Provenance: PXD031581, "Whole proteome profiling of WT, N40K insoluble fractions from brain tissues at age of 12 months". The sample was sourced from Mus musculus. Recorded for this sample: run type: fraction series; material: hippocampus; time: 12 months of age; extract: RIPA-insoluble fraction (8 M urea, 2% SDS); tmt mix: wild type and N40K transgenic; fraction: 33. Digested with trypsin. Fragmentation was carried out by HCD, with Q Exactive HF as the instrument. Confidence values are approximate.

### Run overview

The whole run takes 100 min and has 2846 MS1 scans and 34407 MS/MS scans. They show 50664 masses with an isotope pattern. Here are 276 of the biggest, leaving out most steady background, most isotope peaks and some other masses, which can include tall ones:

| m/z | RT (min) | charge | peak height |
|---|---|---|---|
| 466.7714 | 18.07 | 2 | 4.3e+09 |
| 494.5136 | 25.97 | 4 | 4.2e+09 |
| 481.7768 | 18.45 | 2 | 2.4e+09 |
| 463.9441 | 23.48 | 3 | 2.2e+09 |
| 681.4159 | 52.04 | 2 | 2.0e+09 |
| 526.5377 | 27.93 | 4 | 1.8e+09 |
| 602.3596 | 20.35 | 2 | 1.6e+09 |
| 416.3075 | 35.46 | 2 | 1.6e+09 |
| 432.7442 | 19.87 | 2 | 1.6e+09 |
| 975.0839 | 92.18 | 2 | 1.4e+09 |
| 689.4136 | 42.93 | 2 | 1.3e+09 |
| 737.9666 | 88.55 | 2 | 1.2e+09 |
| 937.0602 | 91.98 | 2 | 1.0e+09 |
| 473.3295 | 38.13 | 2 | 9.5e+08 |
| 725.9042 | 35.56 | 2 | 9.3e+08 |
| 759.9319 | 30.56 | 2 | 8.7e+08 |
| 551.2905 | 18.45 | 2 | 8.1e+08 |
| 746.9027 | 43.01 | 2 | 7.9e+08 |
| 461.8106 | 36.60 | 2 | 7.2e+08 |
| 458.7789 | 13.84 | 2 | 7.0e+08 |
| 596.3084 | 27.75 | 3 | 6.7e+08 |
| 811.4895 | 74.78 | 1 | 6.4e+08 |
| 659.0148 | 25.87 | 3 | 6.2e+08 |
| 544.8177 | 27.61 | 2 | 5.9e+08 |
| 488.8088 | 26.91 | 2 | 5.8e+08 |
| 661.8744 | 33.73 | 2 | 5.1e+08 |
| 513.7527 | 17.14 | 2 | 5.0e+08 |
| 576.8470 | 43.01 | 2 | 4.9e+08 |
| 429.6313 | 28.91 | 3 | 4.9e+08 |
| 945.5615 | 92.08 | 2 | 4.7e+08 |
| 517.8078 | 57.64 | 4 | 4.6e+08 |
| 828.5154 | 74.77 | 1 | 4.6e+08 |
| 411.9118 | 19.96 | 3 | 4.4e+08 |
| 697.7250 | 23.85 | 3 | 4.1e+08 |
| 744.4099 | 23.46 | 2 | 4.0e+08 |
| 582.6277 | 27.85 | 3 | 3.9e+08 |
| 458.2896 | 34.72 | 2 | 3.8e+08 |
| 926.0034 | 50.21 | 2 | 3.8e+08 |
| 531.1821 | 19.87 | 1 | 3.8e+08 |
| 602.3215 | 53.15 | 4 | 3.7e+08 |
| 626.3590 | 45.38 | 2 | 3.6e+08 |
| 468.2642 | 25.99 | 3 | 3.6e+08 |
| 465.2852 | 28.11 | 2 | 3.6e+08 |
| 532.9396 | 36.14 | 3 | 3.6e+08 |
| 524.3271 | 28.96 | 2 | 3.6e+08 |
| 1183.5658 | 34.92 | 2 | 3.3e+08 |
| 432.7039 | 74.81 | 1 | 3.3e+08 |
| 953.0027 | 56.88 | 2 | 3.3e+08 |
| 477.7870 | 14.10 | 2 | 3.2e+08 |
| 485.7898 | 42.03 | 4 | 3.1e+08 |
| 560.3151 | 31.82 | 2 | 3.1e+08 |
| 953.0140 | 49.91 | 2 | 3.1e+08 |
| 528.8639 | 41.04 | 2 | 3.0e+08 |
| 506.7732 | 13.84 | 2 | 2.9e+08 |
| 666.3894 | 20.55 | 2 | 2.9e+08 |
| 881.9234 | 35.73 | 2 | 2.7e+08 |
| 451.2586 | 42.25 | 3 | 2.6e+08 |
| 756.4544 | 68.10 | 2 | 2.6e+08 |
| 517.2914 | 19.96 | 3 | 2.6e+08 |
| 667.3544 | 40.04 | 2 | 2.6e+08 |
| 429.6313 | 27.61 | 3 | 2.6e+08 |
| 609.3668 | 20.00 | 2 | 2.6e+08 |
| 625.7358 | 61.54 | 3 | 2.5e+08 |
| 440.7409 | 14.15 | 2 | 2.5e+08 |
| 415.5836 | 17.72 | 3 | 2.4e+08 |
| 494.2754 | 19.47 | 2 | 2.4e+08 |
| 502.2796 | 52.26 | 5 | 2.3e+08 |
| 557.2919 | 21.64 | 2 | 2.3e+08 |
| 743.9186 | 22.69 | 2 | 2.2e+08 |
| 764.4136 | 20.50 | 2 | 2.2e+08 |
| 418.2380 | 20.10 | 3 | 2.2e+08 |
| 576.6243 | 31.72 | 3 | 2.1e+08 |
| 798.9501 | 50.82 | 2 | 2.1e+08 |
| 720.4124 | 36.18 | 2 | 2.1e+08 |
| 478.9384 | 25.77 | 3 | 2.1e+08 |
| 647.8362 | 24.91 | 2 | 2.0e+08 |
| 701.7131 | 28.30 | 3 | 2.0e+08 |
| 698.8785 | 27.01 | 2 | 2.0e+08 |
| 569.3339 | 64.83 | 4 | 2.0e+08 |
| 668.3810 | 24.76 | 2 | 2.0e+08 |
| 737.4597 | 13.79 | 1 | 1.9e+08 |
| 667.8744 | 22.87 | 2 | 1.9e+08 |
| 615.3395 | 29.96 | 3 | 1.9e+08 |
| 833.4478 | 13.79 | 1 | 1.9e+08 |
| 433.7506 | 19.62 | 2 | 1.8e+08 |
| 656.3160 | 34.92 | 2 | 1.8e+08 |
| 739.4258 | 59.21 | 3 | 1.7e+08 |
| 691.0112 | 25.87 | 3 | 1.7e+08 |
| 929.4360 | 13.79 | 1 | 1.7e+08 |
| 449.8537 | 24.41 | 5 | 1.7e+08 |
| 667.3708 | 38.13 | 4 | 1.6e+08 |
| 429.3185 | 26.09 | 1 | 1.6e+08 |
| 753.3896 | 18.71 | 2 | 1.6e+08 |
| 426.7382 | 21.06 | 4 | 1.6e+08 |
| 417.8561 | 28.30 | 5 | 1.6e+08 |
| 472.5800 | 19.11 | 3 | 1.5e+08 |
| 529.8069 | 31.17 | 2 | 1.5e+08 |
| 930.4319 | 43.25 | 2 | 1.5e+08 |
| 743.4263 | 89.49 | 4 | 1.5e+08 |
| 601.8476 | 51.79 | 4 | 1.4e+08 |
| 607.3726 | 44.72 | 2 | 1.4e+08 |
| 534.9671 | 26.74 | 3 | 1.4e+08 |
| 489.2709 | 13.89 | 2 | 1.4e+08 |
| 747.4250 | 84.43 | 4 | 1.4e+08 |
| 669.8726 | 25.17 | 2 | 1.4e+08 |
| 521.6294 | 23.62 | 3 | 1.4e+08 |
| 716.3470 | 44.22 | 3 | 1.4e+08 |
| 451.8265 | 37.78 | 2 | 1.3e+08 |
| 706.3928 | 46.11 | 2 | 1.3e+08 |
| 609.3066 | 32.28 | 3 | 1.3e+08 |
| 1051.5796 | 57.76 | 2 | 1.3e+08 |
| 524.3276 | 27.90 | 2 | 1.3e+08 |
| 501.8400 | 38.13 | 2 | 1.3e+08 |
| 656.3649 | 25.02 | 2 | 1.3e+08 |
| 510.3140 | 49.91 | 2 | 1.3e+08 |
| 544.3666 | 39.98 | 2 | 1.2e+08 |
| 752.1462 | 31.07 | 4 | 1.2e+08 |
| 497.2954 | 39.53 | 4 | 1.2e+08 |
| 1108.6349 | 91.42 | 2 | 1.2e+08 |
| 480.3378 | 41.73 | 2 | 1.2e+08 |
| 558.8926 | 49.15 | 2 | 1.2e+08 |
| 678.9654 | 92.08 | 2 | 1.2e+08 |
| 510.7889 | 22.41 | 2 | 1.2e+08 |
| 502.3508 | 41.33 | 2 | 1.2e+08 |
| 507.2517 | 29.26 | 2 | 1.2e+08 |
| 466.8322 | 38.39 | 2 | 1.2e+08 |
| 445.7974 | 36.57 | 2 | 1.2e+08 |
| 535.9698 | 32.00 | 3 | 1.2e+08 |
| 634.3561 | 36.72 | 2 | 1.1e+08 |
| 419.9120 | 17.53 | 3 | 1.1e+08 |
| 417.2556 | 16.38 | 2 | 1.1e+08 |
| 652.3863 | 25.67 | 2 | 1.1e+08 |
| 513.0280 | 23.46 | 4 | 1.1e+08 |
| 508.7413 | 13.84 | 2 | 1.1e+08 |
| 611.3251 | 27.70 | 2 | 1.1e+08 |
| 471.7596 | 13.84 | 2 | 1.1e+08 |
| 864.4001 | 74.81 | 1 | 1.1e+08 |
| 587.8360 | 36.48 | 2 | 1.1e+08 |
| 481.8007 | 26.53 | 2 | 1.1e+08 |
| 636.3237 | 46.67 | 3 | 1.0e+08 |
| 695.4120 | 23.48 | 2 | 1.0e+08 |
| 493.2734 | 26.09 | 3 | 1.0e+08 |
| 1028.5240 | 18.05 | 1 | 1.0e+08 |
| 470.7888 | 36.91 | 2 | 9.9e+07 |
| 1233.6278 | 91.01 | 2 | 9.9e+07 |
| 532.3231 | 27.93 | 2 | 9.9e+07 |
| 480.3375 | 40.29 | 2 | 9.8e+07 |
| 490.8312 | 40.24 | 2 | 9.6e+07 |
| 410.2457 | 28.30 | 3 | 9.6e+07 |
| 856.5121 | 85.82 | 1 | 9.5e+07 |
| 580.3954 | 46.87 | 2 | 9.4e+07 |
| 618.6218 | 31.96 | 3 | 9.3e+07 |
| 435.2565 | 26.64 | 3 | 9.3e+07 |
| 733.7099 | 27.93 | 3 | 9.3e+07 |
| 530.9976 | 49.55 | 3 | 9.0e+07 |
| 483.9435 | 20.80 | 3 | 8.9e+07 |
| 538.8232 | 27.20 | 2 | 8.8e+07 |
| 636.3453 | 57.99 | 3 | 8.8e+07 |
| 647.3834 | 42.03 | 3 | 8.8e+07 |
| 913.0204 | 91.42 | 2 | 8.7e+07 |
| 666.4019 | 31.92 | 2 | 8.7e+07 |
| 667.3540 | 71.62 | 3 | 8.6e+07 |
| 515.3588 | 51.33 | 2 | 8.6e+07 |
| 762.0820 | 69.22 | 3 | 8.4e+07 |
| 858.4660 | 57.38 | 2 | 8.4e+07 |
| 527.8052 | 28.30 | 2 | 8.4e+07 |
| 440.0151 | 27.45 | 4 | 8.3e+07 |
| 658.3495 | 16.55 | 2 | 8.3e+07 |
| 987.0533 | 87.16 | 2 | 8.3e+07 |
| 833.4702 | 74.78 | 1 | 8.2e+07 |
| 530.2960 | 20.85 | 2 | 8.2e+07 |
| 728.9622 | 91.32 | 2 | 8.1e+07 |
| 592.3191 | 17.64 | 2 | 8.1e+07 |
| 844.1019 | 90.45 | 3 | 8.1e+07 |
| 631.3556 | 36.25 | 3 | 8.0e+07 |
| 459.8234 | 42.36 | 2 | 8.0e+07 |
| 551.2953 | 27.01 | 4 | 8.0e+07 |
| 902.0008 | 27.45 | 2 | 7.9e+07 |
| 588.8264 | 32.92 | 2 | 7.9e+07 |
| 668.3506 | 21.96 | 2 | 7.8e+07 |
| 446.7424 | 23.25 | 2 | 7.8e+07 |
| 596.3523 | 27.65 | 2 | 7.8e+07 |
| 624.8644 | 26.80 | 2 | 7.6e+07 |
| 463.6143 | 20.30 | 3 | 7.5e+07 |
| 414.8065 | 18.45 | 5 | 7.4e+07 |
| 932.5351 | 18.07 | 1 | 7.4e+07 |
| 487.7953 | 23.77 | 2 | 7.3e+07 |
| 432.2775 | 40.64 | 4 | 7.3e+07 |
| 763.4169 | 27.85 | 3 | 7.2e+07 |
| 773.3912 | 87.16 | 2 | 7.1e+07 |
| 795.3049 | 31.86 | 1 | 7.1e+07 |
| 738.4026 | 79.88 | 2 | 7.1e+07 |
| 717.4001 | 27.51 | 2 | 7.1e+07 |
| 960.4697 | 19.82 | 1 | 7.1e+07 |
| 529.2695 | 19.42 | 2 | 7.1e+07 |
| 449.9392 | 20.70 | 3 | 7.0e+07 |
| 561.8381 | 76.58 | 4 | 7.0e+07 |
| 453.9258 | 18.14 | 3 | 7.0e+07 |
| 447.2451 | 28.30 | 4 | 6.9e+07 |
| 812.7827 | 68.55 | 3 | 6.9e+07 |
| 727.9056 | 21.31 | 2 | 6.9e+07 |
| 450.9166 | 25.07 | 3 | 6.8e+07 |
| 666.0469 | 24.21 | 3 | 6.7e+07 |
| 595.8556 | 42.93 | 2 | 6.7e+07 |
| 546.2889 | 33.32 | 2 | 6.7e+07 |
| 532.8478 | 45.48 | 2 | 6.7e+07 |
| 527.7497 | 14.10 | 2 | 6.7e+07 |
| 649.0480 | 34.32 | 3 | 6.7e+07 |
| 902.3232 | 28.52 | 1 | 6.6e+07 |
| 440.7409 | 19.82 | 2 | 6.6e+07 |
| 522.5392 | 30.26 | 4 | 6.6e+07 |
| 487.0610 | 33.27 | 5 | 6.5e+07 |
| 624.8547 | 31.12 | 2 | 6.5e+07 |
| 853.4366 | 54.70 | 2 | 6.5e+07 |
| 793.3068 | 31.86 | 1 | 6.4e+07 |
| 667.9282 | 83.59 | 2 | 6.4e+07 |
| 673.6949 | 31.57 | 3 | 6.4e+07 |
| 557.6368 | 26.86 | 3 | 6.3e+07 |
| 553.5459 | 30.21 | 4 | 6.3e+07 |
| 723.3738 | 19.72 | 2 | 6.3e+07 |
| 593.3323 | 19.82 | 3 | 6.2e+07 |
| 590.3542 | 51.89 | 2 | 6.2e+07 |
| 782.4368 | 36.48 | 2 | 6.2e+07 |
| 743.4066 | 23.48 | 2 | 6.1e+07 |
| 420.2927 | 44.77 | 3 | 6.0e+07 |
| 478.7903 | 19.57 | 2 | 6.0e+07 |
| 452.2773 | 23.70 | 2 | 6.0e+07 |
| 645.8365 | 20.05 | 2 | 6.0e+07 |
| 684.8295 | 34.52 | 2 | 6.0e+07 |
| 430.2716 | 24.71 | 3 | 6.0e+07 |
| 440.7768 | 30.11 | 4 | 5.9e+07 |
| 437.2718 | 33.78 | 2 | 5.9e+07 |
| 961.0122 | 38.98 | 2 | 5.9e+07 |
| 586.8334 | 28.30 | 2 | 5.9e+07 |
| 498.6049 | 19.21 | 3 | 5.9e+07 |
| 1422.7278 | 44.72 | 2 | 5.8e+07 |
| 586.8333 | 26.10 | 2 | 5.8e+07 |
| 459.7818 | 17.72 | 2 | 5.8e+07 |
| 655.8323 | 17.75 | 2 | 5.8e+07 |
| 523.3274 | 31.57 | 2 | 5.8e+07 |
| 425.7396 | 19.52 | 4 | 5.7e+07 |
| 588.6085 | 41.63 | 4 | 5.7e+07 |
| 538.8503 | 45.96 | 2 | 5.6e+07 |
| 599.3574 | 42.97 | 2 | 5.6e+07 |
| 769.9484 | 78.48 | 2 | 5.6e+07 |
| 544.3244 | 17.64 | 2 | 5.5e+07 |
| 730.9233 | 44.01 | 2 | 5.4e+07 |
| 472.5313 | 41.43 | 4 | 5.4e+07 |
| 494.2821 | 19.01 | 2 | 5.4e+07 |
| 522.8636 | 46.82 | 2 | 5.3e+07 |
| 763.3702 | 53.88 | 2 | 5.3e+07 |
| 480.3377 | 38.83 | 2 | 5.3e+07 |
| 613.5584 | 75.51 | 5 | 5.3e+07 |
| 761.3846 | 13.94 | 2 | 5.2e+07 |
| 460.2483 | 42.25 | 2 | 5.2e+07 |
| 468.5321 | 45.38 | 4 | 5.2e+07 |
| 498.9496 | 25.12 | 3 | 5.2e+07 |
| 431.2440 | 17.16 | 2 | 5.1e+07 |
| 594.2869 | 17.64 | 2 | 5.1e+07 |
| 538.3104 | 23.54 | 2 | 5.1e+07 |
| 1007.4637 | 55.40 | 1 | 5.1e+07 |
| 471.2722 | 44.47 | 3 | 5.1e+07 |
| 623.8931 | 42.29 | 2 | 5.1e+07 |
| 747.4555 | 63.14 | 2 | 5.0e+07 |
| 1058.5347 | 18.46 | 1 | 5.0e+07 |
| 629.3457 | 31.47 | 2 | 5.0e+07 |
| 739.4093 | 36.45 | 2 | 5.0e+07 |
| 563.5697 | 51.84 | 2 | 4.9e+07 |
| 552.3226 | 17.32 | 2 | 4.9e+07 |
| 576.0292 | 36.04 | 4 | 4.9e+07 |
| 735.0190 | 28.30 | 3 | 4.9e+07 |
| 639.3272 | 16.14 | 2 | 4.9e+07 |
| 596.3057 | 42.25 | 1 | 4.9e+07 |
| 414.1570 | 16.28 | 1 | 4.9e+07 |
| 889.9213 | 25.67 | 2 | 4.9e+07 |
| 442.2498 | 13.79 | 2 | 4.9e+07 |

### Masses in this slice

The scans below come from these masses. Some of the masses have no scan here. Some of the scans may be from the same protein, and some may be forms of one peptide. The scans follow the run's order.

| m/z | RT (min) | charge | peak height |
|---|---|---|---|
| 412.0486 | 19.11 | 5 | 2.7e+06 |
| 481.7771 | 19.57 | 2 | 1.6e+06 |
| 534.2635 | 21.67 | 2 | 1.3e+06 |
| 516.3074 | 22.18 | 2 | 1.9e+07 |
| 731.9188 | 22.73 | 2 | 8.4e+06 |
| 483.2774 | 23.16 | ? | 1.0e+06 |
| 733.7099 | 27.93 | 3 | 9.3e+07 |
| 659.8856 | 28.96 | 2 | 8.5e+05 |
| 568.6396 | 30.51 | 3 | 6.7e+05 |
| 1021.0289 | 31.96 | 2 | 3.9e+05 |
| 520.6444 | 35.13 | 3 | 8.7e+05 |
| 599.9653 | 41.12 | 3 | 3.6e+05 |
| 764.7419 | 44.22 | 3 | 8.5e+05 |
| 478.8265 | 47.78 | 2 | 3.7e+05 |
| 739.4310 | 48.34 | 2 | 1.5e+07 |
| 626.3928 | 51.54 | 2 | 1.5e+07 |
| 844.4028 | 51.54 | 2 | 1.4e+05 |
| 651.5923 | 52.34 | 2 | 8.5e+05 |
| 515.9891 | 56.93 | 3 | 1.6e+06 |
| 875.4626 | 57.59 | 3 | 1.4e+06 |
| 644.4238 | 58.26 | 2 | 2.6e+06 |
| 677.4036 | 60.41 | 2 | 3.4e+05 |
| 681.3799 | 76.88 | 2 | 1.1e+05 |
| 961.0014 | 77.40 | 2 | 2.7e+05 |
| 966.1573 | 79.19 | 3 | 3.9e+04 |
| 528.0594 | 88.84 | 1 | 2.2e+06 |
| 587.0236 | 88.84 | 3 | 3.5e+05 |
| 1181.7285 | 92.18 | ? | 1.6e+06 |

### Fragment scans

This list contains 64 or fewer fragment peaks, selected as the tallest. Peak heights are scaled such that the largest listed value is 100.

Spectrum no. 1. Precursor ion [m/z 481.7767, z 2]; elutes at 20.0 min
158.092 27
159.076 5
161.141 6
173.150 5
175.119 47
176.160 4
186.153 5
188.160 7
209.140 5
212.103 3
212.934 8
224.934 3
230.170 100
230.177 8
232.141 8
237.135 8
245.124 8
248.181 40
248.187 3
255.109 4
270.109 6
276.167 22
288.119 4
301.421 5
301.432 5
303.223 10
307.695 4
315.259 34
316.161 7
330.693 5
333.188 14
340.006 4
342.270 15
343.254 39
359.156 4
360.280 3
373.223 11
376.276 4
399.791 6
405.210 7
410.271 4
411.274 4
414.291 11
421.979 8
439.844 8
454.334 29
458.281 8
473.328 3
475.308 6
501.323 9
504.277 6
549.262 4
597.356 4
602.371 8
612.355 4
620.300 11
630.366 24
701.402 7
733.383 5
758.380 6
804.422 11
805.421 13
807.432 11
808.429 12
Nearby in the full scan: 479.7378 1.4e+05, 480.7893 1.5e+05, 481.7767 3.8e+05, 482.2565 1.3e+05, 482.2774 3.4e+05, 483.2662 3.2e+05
First choice: (+229.16)-IASEASR, probability 99%
Matched peaks: 158.092 is y1-NH3, 175.119 is y1, 230.170 is tag ion, 245.124 is y2-NH3, 270.109 is internal ASE-H2O, 288.119 is internal ASE, 315.259 is a1, 316.161 is y3-NH3, 333.188 is y3, 343.254 is b1, 359.156 is internal ASEA, 414.291 is b2, 473.328 is a3, 501.323 is b3, 549.262 is y5, 602.371 is a4, 612.355 is b4-H2O, 620.300 is y6, 630.366 is b4, 701.402 is b5

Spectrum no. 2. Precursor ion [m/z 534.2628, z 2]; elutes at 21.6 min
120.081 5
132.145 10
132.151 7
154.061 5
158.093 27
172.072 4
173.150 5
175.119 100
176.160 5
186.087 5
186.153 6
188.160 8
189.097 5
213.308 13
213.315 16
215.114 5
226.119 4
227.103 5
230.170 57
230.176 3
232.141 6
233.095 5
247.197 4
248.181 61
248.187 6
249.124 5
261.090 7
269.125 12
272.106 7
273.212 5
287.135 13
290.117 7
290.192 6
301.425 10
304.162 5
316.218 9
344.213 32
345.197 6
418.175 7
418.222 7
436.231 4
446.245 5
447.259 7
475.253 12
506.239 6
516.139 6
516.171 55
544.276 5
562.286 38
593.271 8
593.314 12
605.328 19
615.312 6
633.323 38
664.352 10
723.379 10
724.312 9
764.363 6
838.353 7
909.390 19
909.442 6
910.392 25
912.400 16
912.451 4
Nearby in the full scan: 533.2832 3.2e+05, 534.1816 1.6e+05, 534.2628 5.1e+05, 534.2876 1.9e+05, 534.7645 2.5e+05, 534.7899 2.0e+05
First choice: (+229.16)-NMSAMER, probability 99%
Matched peaks: 158.093 is y1-NH3, 175.119 is y1, 230.170 is tag ion, 272.106 is internal MSA-H2O, 287.135 is y2-NH3, 290.117 is internal MSA, 304.162 is y2, 316.218 is a1, 344.213 is b1, 418.175 is y3-NH3, 447.259 is a2, 475.253 is b2, 506.239 is y4, 544.276 is b3-H2O, 562.286 is b3, 593.271 is y5, 605.328 is a4, 615.312 is b4-H2O, 633.323 is b4, 724.312 is y6, 764.363 is b5

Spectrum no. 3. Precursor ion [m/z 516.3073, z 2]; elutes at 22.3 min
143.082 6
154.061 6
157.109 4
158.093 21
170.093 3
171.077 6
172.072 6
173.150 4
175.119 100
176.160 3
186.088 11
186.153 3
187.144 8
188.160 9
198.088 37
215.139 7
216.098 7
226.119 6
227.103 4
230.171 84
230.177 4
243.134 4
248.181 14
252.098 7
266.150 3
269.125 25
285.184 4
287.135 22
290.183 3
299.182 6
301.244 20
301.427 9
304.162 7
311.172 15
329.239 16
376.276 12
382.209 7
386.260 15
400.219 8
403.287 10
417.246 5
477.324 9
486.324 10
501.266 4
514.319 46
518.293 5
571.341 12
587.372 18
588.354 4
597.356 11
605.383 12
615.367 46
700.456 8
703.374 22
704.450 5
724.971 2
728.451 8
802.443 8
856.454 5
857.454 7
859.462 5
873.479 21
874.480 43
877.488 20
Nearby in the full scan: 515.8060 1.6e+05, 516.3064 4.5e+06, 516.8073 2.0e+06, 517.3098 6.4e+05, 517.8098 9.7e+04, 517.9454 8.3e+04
First choice: (+229.16)-VGQTIER, probability 99%
Matched peaks: 157.109 is y1-H2O, 158.093 is y1-NH3, 175.119 is y1, 186.088 is internal GQ, 187.144 is internal TI-CO, 215.139 is internal TI, 230.171 is tag ion, 243.134 is internal IE, 287.135 is y2-NH3, 301.244 is a1, 304.162 is y2, 329.239 is b1, 386.260 is b2, 400.219 is y3-NH3, 417.246 is y3, 486.324 is a3, 501.266 is y4-NH3, 514.319 is b3, 518.293 is y4, 587.372 is a4, 597.356 is b4-H2O, 615.367 is b4, 700.456 is a5, 703.374 is y6, 728.451 is b5

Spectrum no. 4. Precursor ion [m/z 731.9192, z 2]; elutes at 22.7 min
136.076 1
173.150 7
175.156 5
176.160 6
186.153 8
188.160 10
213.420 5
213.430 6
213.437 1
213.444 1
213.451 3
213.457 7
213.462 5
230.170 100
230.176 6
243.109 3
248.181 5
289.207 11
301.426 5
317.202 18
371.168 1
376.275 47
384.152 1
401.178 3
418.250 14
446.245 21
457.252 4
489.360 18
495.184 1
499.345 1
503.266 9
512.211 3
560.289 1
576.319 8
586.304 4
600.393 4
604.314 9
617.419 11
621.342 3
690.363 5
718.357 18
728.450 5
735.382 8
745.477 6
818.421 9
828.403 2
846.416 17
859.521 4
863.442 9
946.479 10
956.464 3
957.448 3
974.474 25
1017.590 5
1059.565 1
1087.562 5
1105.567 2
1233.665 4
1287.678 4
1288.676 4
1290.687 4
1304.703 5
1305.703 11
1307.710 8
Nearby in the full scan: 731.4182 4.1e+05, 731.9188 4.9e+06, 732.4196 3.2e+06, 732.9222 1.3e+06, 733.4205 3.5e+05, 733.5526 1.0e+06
First choice: (+229.16)-SEGTNQQIK(+229.16), probability 99%
Matched peaks: 230.170 is tag ion, 243.109 is internal NQ, 289.207 is a1, 317.202 is b1, 371.168 is internal NQQ, 376.275 is y1, 401.178 is internal GTNQ, 418.250 is a2, 446.245 is b2, 489.360 is y2, 503.266 is b3, 576.319 is a4, 586.304 is b4-H2O, 600.393 is y3-NH3, 604.314 is b4, 617.419 is y3, 690.363 is a5, 718.357 is b5, 728.450 is y4-NH3, 745.477 is y4, 818.421 is a6, 828.403 is b6-H2O, 846.416 is b6, 859.521 is y5, 946.479 is a7, 956.464 is b7-H2O, 957.448 is b7-NH3, 974.474 is b7, 1017.590 is y7, 1059.565 is a8, 1087.562 is b8

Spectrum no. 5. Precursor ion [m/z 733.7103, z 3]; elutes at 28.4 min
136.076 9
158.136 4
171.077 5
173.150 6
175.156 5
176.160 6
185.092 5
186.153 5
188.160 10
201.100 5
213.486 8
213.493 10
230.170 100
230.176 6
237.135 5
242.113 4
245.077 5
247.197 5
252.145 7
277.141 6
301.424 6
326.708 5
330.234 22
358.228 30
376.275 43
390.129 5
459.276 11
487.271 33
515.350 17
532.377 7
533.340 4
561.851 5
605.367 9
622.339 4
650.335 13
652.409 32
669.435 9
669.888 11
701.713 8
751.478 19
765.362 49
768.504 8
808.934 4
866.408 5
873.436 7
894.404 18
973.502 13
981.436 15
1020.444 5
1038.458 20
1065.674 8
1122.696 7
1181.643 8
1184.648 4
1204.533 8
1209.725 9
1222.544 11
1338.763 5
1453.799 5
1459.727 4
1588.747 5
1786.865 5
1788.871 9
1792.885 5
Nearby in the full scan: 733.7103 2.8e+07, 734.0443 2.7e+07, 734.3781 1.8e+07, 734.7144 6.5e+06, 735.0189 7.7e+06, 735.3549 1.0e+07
First choice: no confident match

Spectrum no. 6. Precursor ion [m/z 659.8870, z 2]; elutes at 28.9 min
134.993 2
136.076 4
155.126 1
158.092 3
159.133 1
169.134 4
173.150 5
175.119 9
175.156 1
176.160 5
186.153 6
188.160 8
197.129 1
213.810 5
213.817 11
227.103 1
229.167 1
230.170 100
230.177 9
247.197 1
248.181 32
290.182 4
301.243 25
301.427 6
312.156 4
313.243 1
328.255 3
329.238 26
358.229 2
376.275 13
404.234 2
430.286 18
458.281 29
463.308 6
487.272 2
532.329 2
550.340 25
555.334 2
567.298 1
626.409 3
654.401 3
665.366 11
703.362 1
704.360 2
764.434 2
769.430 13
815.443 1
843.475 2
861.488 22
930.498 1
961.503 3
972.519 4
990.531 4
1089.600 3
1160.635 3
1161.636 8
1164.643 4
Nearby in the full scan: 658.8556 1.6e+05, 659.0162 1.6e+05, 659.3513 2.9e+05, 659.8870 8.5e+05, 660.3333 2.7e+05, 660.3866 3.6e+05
First choice: (+229.16)-VEPVDSSK(+229.16), probability 99%
Matched peaks: 169.134 is internal PV-CO, 197.129 is internal PV, 227.103 is internal EP, 230.170 is tag ion, 301.243 is a1, 312.156 is internal PVD, 329.238 is b1, 376.275 is y1, 430.286 is a2, 458.281 is b2, 463.308 is y2, 532.329 is y3-H2O, 550.340 is y3, 555.334 is b3, 626.409 is a4, 654.401 is b4, 665.366 is y4, 764.434 is y5, 769.430 is b5, 843.475 is y6-H2O, 861.488 is y6, 972.519 is y7-H2O, 990.531 is y7

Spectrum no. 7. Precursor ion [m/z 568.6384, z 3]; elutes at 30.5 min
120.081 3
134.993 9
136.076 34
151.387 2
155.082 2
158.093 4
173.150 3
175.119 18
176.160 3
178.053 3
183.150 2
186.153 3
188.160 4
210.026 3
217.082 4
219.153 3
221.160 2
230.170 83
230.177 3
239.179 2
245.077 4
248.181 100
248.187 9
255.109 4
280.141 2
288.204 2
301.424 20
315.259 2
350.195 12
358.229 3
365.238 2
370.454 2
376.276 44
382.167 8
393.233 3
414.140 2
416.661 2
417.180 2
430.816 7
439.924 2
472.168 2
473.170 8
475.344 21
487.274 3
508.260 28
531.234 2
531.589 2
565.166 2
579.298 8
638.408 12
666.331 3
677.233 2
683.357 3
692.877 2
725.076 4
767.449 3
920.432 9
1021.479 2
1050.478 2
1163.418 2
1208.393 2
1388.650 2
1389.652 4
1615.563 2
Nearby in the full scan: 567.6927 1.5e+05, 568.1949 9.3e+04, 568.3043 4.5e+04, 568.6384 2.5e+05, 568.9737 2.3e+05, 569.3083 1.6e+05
First choice: (+229.16)-YDASRDEYVK(+229.16), probability 98%
Matched peaks: 136.076 is immonium Y, 230.170 is tag ion, 365.238 is a1, 376.276 is y1, 393.233 is b1, 475.344 is y2, 508.260 is b2, 579.298 is b3, 638.408 is y3, 666.331 is b4, 767.449 is y4, 920.432 is b6-NH3

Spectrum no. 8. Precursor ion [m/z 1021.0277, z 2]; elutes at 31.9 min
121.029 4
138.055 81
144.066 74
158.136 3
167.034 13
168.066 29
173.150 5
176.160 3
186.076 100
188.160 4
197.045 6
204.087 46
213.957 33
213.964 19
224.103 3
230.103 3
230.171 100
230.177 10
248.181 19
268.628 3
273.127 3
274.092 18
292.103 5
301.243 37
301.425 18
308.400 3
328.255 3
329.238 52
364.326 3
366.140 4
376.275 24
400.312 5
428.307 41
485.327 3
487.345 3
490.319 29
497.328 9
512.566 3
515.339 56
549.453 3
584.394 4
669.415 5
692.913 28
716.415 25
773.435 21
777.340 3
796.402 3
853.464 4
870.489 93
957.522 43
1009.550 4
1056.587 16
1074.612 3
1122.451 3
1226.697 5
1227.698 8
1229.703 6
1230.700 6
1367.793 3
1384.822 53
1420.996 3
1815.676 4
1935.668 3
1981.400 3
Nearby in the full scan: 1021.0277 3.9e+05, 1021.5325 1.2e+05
First choice: (+229.16)-VVS(+656.23)PGPENK(+229.16), probability 90%
Matched peaks: 138.055 is oxonium HexNAc fragment, 144.066 is oxonium HexNAc fragment, 168.066 is oxonium HexNAc-2H2O, 186.076 is oxonium HexNAc-H2O, 204.087 is oxonium HexNAc, 230.171 is tag ion, 274.092 is oxonium NeuAc-H2O, 292.103 is oxonium NeuAc, 301.243 is a1, 329.238 is b1, 366.140 is oxonium HexHexNAc, 376.275 is y1, 400.312 is a2, 428.307 is b2, 487.345 is a3, 490.319 is y2, 497.328 is b3-H2O, 515.339 is b3, 669.415 is b5, 692.913 is Y0++, 716.415 is y4, 773.435 is y5, 853.464 is y6-NH3, 870.489 is y6, 957.522 is y7, 1009.550 is b8, 1056.587 is y8, 1384.822 is Y0

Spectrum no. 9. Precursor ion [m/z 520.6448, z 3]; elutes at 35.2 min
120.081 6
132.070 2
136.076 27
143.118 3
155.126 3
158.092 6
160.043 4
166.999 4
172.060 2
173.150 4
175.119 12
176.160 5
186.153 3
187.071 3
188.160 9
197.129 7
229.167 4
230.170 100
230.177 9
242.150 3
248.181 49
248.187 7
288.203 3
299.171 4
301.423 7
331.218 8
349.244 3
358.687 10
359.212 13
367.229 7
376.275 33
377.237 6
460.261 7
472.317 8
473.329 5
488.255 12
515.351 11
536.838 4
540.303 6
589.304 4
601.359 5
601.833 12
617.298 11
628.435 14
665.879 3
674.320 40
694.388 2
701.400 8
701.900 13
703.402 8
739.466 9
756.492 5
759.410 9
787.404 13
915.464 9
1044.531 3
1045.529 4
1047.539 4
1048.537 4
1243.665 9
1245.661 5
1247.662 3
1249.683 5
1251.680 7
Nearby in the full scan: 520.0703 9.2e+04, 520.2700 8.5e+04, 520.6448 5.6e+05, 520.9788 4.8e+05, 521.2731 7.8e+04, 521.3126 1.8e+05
First choice: (+229.16)-EEEGLQLRK(+229.16), probability 50%; alternatively (+229.16)-EEEGIQLRK(+229.16), probability 50%
I/L variants: identical fragment masses.
Matched peaks for the first candidate: 230.170 is tag ion, 299.171 is internal GLQ, 331.218 is a1, 359.212 is b1, 376.275 is y1, 460.261 is a2, 472.317 is y6++, 488.255 is b2, 515.351 is y2-NH3, 536.838 is y7++, 589.304 is a3, 601.359 is y8++, 617.298 is b3, 628.435 is y3-NH3, 674.320 is b4, 756.492 is y4-NH3, 759.410 is a5, 787.404 is b5, 915.464 is b6

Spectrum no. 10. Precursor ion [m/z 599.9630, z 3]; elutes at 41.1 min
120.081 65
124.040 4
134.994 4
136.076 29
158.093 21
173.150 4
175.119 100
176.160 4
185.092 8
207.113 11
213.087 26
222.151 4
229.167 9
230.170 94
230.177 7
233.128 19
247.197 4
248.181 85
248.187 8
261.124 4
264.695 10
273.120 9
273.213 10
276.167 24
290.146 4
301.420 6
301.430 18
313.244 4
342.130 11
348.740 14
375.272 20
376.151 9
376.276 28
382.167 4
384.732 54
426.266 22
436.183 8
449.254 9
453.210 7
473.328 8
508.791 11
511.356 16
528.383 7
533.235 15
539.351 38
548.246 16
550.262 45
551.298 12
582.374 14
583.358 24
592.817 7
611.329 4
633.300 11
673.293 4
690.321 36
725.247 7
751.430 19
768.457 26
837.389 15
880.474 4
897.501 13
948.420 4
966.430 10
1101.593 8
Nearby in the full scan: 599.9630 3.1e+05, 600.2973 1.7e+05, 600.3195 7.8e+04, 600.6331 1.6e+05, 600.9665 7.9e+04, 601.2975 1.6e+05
First choice: (+229.16)-RGLPDEFGM(+15.99)PYDR, probability 99%
Matched peaks: 120.081 is immonium F, 136.076 is immonium Y, 158.093 is y1-NH3, 175.119 is y1, 185.092 is internal PD-CO, 213.087 is internal PD, 222.151 is b2++, 230.170 is tag ion, 233.128 is internal PY-CO, 261.124 is internal PY, 273.120 is y2-NH3, 290.146 is y2, 342.130 is internal PDE, 376.151 is internal PYD, 384.732 is b5++, 426.266 is b2-NH3, 436.183 is y3-NH3, 449.254 is b6++, 453.210 is y3, 528.383 is a3, 533.235 is y4-NH3, 539.351 is b3-NH3, 550.262 is y4, 551.298 is b8++, 633.300 is y5-CH4SO, 690.321 is y6-CH4SO, 751.430 is b5-NH3, 768.457 is b5, 837.389 is y7-CH4SO, 880.474 is b6-NH3, 897.501 is b6, 966.430 is y8-CH4SO, 1101.593 is b8

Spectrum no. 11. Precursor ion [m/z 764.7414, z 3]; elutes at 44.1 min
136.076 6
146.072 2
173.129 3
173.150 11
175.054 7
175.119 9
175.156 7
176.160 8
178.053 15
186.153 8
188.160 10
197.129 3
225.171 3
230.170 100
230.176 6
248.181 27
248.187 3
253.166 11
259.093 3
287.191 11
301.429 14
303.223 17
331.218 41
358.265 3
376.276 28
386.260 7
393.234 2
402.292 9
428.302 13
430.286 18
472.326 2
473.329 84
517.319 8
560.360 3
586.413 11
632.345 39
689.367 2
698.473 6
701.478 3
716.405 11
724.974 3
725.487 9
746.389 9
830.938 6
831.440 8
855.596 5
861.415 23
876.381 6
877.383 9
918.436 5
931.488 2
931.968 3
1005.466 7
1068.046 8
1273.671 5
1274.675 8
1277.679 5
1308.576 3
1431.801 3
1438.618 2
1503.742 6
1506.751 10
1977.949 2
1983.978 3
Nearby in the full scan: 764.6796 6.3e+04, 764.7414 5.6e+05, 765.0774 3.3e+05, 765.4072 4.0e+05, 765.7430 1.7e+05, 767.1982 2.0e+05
First choice: (+229.16)-TVSDGGDGSSSEEIRIPK(+229.16), probability 99%
Matched peaks: 230.170 is tag ion, 259.093 is internal EE, 303.223 is a1, 331.218 is b1, 358.265 is y1-H2O, 376.276 is y1, 402.292 is a2, 428.302 is y5++, 430.286 is b2, 473.329 is y2, 517.319 is b3, 586.413 is y3, 632.345 is b4, 689.367 is b5, 716.405 is y11++, 725.487 is y4-NH3, 746.389 is b6, 830.938 is y14++, 831.440 is y14++ 13C, 855.596 is y5, 861.415 is b7, 918.436 is b8, 931.968 is y16++, 1005.466 is b9, 1308.576 is b12, 1431.801 is y11

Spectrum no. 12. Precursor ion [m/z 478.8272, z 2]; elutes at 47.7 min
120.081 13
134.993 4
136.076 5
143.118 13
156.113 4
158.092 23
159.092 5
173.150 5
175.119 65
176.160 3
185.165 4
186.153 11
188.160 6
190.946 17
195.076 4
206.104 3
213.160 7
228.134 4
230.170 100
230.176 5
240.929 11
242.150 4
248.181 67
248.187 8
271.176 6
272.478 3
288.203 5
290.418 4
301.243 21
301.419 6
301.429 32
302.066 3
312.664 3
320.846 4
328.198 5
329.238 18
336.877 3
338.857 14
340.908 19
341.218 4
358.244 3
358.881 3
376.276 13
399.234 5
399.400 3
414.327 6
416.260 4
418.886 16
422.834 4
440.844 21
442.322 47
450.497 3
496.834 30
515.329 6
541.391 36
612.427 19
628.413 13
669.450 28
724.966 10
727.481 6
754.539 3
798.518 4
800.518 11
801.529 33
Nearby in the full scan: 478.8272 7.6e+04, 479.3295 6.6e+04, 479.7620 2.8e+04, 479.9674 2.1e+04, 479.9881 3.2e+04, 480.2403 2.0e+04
First choice: (+229.16)-VLVAGLR, probability 98%
Matched peaks: 158.092 is y1-NH3, 175.119 is y1, 228.134 is internal VAG, 230.170 is tag ion, 242.150 is internal AGL, 271.176 is y2-NH3, 288.203 is y2, 301.243 is a1, 328.198 is y3-NH3, 329.238 is b1, 341.218 is internal LVAG, 399.234 is y4-NH3, 414.327 is a2, 416.260 is y4, 442.322 is b2, 515.329 is y5, 541.391 is b3, 612.427 is b4, 628.413 is y6, 669.450 is b5

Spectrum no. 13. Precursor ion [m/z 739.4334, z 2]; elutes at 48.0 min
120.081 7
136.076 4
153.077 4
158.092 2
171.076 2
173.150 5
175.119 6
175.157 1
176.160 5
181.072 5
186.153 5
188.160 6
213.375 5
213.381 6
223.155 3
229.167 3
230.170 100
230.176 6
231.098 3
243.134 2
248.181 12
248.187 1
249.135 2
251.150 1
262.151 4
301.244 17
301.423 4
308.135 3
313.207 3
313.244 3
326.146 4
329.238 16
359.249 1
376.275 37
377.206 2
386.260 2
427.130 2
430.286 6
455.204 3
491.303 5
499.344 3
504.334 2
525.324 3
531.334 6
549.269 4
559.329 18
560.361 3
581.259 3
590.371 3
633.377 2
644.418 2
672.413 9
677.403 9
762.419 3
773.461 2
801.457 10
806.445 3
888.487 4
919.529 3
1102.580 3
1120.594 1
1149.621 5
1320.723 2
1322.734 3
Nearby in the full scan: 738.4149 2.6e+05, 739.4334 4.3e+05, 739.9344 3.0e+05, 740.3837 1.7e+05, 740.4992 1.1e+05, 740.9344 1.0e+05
First choice: (+229.16)-VTELESVDK(+229.16), probability 99%
Matched peaks: 230.170 is tag ion, 301.244 is a1, 329.238 is b1, 359.249 is y1-NH3, 376.275 is y1, 430.286 is b2, 491.303 is y2, 531.334 is a3, 559.329 is b3, 590.371 is y3, 644.418 is a4, 672.413 is b4, 677.403 is y4, 773.461 is a5, 801.457 is b5, 806.445 is y5, 888.487 is b6, 919.529 is y6, 1102.580 is b8, 1149.621 is y8

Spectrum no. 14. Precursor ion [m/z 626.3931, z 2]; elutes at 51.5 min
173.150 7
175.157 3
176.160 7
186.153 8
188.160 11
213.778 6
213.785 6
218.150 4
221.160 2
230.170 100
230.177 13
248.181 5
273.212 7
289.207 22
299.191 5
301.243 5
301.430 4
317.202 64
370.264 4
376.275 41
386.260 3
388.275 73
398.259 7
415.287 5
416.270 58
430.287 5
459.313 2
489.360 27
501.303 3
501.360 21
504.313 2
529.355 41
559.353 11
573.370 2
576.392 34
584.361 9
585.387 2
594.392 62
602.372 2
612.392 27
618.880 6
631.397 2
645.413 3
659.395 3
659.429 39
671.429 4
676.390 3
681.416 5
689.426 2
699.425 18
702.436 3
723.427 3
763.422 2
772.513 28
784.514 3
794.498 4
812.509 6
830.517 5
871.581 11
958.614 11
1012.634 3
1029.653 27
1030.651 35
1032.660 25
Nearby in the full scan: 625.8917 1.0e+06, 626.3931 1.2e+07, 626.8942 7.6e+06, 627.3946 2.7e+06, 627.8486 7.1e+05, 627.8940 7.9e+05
First choice: (+229.16)-SVLM(+15.99)SLK(+229.16), probability 99%
Matched peaks: 230.170 is tag ion, 289.207 is a1, 317.202 is b1, 376.275 is y1, 388.275 is a2, 398.259 is b2-H2O, 416.270 is b2, 489.360 is y2, 501.360 is a3, 529.355 is b3, 576.392 is y3, 594.392 is precursor-CH4SO++, 612.392 is b4-CH4SO, 659.429 is y4-CH4SO, 676.390 is b4, 699.425 is b5-CH4SO, 723.427 is y4, 763.422 is b5, 772.513 is y5-CH4SO, 812.509 is b6-CH4SO, 871.581 is y6-CH4SO

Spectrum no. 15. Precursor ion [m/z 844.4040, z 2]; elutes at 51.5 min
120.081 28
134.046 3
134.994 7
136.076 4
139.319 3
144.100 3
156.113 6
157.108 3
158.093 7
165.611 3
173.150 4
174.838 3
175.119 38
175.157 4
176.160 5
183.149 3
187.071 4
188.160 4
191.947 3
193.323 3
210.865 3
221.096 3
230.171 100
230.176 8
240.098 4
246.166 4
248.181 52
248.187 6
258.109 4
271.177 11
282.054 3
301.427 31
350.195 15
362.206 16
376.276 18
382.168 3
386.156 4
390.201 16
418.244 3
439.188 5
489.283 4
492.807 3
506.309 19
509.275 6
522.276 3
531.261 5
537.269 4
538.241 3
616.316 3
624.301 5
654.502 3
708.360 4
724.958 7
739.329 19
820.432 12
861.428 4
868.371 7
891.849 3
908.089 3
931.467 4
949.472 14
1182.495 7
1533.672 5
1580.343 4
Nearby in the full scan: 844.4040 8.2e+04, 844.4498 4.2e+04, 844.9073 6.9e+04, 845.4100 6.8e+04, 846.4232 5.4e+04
First choice: (+229.16)-C(+57.02)FSDEQGEAFLR, probability 99%
Matched peaks: 120.081 is immonium F, 157.108 is y1-H2O, 158.093 is y1-NH3, 175.119 is y1, 230.171 is tag ion, 240.098 is internal GEA-H2O, 258.109 is internal GEA, 271.177 is y2-NH3, 362.206 is a1, 390.201 is b1, 418.244 is y3-NH3, 489.283 is y4-NH3, 506.309 is y4, 509.275 is a2, 537.269 is b2, 624.301 is b3, 739.329 is b4, 820.432 is y7, 868.371 is b5, 931.467 is y8-H2O, 949.472 is y8, 1182.495 is b8

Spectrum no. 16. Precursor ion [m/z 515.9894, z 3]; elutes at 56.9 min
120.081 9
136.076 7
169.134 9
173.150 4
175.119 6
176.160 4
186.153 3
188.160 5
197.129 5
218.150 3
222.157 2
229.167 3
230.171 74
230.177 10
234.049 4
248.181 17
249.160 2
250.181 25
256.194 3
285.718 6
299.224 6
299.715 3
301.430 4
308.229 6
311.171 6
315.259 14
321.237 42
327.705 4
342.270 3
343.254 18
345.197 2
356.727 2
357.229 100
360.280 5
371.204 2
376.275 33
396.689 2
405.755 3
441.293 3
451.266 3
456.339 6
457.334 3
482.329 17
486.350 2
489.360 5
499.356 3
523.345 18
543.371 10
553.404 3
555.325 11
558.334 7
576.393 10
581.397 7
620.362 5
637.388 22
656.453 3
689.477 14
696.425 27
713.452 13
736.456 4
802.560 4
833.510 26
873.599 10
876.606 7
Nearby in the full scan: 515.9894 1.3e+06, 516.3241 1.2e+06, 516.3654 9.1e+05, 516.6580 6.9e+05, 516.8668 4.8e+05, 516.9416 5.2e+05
First choice: (+229.16)-LRVDPVNFK(+229.16), probability 99%
Matched peaks: 120.081 is immonium F, 169.134 is internal PV-CO, 197.129 is internal PV, 230.171 is tag ion, 250.181 is b2++, 299.715 is b3++, 311.171 is internal PVN, 315.259 is a1, 343.254 is b1, 357.229 is b4++, 371.204 is internal RVD, 376.275 is y1, 405.755 is b5++, 482.329 is b2-NH3, 499.356 is b2, 523.345 is y2, 581.397 is b3-NH3, 620.362 is y3-NH3, 637.388 is y3, 696.425 is b4-NH3, 713.452 is b4, 736.456 is y4, 833.510 is y5

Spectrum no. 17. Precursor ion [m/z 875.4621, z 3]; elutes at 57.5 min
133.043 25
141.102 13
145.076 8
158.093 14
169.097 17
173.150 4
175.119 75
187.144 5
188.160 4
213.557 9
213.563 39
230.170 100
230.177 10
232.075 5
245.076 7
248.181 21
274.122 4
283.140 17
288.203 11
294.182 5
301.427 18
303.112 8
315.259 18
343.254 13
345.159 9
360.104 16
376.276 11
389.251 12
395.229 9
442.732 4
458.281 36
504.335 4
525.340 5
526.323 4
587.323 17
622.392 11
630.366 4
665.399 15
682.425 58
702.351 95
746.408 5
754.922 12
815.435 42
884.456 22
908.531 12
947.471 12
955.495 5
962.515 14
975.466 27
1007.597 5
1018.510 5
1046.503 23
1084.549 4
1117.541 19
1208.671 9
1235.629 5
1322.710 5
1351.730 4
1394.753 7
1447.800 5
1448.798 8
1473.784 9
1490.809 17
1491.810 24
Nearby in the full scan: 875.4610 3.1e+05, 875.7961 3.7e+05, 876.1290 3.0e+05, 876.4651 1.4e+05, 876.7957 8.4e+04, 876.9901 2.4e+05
First choice: (+229.16)-LDEDLC(+57.02)AAPANGGSVSRPPVTLR, probability 99%
Matched peaks: 133.043 is immonium C(cam), 141.102 is internal AP-CO, 158.093 is y1-NH3, 169.097 is internal AP, 175.119 is y1, 230.170 is tag ion, 232.075 is internal C(+57.02)A, 245.076 is internal DE, 274.122 is internal LC(+57.02), 283.140 is internal PAN, 288.203 is y2, 294.182 is internal PPV, 303.112 is internal C(+57.02)AA, 315.259 is a1, 343.254 is b1, 345.159 is internal LC(+57.02)A, 360.104 is internal DED, 389.251 is y3, 395.229 is internal PPVT, 458.281 is b2, 587.323 is b3, 665.399 is y6-NH3, 682.425 is y6, 702.351 is b4, 815.435 is b5, 908.531 is y8-NH3, 947.471 is a6, 975.466 is b6, 1007.597 is y9-NH3, 1018.510 is a7, 1046.503 is b7, 1117.541 is b8, 1208.671 is y12-NH3, 1322.710 is y13-NH3, 1490.809 is y15-NH3, 1491.810 is y15-NH3 13C

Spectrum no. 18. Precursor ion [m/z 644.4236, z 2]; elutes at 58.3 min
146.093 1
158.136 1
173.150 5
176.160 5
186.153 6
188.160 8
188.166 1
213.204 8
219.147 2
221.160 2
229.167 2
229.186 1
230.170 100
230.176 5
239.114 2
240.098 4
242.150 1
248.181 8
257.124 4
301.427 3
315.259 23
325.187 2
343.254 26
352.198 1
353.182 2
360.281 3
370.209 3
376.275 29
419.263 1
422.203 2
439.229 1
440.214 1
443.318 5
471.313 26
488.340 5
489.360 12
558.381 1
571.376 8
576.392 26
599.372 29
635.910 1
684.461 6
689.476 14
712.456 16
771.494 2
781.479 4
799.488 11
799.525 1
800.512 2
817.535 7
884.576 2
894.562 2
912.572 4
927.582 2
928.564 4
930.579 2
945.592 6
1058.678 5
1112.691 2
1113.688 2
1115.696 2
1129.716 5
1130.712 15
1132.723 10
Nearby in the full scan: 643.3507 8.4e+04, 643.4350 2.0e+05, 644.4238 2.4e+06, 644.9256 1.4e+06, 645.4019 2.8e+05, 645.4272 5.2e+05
First choice: (+229.16)-LQQLSLK(+229.16), probability 99%
Matched peaks: 230.170 is tag ion, 242.150 is internal QL, 257.124 is internal QQ, 315.259 is a1, 343.254 is b1, 370.209 is internal QQL, 376.275 is y1, 443.318 is a2, 471.313 is b2, 489.360 is y2, 558.381 is y3-H2O, 571.376 is a3, 576.392 is y3, 599.372 is b3, 635.910 is precursor-NH3++, 684.461 is a4, 689.476 is y4, 712.456 is b4, 771.494 is a5, 781.479 is b5-H2O, 799.488 is b5, 799.525 is y5-H2O, 800.512 is y5-NH3, 817.535 is y5, 884.576 is a6, 894.562 is b6-H2O, 912.572 is b6, 927.582 is y6-H2O, 928.564 is y6-NH3, 945.592 is y6

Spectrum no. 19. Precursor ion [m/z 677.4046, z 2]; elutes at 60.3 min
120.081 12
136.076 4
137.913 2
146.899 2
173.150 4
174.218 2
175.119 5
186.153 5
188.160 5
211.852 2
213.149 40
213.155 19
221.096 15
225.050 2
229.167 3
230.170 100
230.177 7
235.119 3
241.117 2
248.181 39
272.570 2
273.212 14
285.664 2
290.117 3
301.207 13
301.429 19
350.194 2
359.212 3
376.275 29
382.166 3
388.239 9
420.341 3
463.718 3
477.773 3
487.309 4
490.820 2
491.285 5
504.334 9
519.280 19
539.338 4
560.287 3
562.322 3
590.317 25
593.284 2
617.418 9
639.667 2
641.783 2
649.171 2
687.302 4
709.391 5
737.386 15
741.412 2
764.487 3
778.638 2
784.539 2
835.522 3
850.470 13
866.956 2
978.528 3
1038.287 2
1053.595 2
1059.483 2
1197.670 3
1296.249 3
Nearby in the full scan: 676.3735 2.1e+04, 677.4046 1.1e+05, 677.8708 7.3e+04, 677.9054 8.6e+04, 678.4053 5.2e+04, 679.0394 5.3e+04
First choice: (+229.16)-ASMAFLQK(+229.16), probability 99%
Matched peaks: 120.081 is immonium F, 230.170 is tag ion, 273.212 is a1, 290.117 is internal SMA, 301.207 is b1, 376.275 is y1, 388.239 is b2, 487.309 is y2-NH3, 491.285 is a3, 504.334 is y2, 519.280 is b3, 562.322 is a4, 590.317 is b4, 617.418 is y3, 709.391 is a5, 737.386 is b5, 764.487 is y4, 835.522 is y5, 850.470 is b6, 978.528 is b7, 1053.595 is y7

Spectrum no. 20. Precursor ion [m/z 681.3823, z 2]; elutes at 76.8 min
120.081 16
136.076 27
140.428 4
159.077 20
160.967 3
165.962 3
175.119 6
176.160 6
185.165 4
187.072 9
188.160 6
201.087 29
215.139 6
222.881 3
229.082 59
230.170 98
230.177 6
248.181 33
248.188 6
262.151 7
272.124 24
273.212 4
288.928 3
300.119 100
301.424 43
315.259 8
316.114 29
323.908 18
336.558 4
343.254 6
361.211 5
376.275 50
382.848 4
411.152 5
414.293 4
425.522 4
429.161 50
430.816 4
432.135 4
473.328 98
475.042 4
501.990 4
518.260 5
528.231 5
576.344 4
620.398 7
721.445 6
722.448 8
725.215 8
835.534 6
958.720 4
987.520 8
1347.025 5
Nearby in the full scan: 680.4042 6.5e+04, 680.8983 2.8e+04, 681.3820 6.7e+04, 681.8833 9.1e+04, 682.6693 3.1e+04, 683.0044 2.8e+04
First choice: (+42.01)-ADAEVITFPK(+229.16), probability 99%
Matched peaks: 120.081 is immonium F, 159.077 is internal DA-CO, 187.072 is internal DA, 201.087 is a2, 215.139 is internal IT, 229.082 is b2, 230.170 is tag ion, 272.124 is a3, 300.119 is b3, 316.114 is internal DAE, 376.275 is y1, 411.152 is b4-H2O, 429.161 is b4, 473.328 is y2, 528.231 is b5, 620.398 is y3, 721.445 is y4

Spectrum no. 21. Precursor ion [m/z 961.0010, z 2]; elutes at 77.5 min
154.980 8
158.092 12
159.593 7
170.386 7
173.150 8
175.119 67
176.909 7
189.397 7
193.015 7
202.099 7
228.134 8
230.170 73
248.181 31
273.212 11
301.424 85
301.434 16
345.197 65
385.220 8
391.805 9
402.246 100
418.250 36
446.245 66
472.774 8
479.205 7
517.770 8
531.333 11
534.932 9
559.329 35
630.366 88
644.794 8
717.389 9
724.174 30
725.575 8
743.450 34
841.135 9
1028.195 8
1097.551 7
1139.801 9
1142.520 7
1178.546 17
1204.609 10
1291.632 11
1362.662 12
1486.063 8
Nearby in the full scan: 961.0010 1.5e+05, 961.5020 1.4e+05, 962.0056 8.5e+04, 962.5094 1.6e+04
First choice: (+229.16)-DTIALC(+57.02)TAESIDNLR, probability 99%
Matched peaks: 158.092 is y1-NH3, 175.119 is y1, 228.134 is internal NL, 230.170 is tag ion, 345.197 is b1, 385.220 is y3-NH3, 402.246 is y3, 418.250 is a2, 446.245 is b2, 531.333 is a3, 559.329 is b3, 630.366 is b4, 717.389 is y6, 743.450 is b5, 1178.546 is y10, 1204.609 is b9, 1291.632 is b10, 1362.662 is y12

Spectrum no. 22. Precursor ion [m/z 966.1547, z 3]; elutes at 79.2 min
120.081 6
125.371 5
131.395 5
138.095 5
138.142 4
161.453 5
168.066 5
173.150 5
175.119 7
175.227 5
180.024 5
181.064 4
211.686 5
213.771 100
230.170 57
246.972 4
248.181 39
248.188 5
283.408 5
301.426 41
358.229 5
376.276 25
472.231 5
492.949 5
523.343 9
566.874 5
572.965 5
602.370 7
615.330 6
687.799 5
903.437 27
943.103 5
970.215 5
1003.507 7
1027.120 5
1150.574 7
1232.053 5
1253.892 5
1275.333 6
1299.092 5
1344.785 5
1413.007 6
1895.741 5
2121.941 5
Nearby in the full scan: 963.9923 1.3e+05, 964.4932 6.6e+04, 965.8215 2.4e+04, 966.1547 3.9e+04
First choice: unknown

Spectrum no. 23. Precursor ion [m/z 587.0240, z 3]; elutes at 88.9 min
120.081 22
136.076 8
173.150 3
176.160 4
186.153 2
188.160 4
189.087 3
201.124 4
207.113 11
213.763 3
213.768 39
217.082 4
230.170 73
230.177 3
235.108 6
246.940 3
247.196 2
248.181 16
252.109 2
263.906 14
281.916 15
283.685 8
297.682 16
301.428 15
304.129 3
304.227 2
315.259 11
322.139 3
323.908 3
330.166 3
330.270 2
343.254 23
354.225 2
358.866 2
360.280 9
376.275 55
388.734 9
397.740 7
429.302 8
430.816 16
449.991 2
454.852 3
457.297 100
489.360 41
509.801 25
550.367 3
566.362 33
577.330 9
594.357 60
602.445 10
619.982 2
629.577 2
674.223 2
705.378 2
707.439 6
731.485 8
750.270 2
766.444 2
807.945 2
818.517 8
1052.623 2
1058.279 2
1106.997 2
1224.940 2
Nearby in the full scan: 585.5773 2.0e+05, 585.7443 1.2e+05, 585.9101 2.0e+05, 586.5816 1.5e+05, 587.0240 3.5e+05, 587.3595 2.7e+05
First choice: (+229.16)-LNHLSFSELLK(+229.16), probability 99%
Matched peaks: 120.081 is immonium F, 189.087 is internal SE-CO, 201.124 is internal LS, 207.113 is internal SF-CO, 217.082 is internal SE, 230.170 is tag ion, 235.108 is internal SF, 252.109 is internal NH, 297.682 is b3++, 304.129 is internal SFS-H2O, 315.259 is a1, 322.139 is internal SFS, 330.166 is internal SEL, 343.254 is b1, 354.225 is b4++, 376.275 is y1, 388.734 is b5-H2O++, 397.740 is b5++, 429.302 is a2, 457.297 is b2, 489.360 is y2, 566.362 is a3, 577.330 is b3-NH3, 594.357 is b3, 602.445 is y3, 707.439 is b4, 731.485 is y4, 818.517 is y5, 1052.623 is y7

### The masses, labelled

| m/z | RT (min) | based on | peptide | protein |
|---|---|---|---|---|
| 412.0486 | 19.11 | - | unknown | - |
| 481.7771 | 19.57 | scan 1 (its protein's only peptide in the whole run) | (+229.16)-IASEASR | H2bc7 (or a close relative) (rests on one peptide) |
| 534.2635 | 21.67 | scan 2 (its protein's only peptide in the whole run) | (+229.16)-NMSAMER | Arpc1a (rests on one peptide) |
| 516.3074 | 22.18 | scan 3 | (+229.16)-VGQTIER | Hnrnpm |
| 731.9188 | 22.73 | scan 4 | (+229.16)-SEGTNQQIK(+229.16) | a variant or close relative of Traf3 |
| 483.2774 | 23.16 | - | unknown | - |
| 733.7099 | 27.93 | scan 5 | unknown | - |
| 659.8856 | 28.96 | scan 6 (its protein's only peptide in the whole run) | (+229.16)-VEPVDSSK(+229.16) | C4a (or a close relative) (rests on one peptide) |
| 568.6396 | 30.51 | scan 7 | (+229.16)-YDASRDEYVK(+229.16) | Tnip2 |
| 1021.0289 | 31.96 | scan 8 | (+229.16)-VVS(+656.23)PGPENK(+229.16) | Shisa6 |
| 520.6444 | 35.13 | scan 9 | (+229.16)-EEEGLQLRK(+229.16) (I or L uncertain) | Kpna1 (or a close relative) |
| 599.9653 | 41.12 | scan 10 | (+229.16)-RGLPDEFGM(+15.99)PYDR | Shisa6 |
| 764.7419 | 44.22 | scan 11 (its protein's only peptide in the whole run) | (+229.16)-TVSDGGDGSSSEEIRIPK(+229.16) | Cntn6 (rests on one peptide) |
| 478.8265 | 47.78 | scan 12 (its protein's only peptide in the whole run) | (+229.16)-VLVAGLR | LOC72520 protein (Q811J2) (rests on one peptide) |
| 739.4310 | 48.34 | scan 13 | (+229.16)-VTELESVDK(+229.16) | Traf3 |
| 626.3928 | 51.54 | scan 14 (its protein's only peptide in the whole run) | (+229.16)-SVLM(+15.99)SLK(+229.16) | Cltb (rests on one peptide) |
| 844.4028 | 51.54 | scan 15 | (+229.16)-C(+57.02)FSDEQGEAFLR | Tnip2 |
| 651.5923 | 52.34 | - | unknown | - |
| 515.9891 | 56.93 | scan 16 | (+229.16)-LRVDPVNFK(+229.16) | Hba (or a close relative) |
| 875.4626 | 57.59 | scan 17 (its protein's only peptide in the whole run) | (+229.16)-LDEDLC(+57.02)AAPANGGSVSRPPVTLR | Pcbp4 (rests on one peptide) |
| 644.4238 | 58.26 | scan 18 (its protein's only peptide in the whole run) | (+229.16)-LQQLSLK(+229.16) | Emilin1 (rests on one peptide) |
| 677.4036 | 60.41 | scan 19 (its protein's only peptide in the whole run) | (+229.16)-ASMAFLQK(+229.16) | Pla2g7 (rests on one peptide) |
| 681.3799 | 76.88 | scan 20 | (+42.01)-ADAEVITFPK(+229.16) | Dkc1 |
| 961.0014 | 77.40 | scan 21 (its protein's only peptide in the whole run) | (+229.16)-DTIALC(+57.02)TAESIDNLR | Atp11c (rests on one peptide) |
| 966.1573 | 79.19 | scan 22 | unknown | - |
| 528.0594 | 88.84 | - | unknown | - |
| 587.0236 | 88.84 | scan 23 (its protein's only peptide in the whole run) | (+229.16)-LNHLSFSELLK(+229.16) | Trappc8 (rests on one peptide) |
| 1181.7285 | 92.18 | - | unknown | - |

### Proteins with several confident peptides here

- Scans 4 and 13: 2 peptides of TNF receptor-associated factor 3 (Traf3, Q60803) or of its close relatives.
- Scans 7 and 15: 2 peptides of TNFAIP3-interacting protein 2 (Tnip2, Q99JG7). These scans cover residues 231-240 and 412-423 of its 430 residues.
- Scans 8 and 10: 2 peptides of Protein shisa-6 (Shisa6, Q3UH99). These scans cover residues 164-172 and 401-413 of its 525 residues.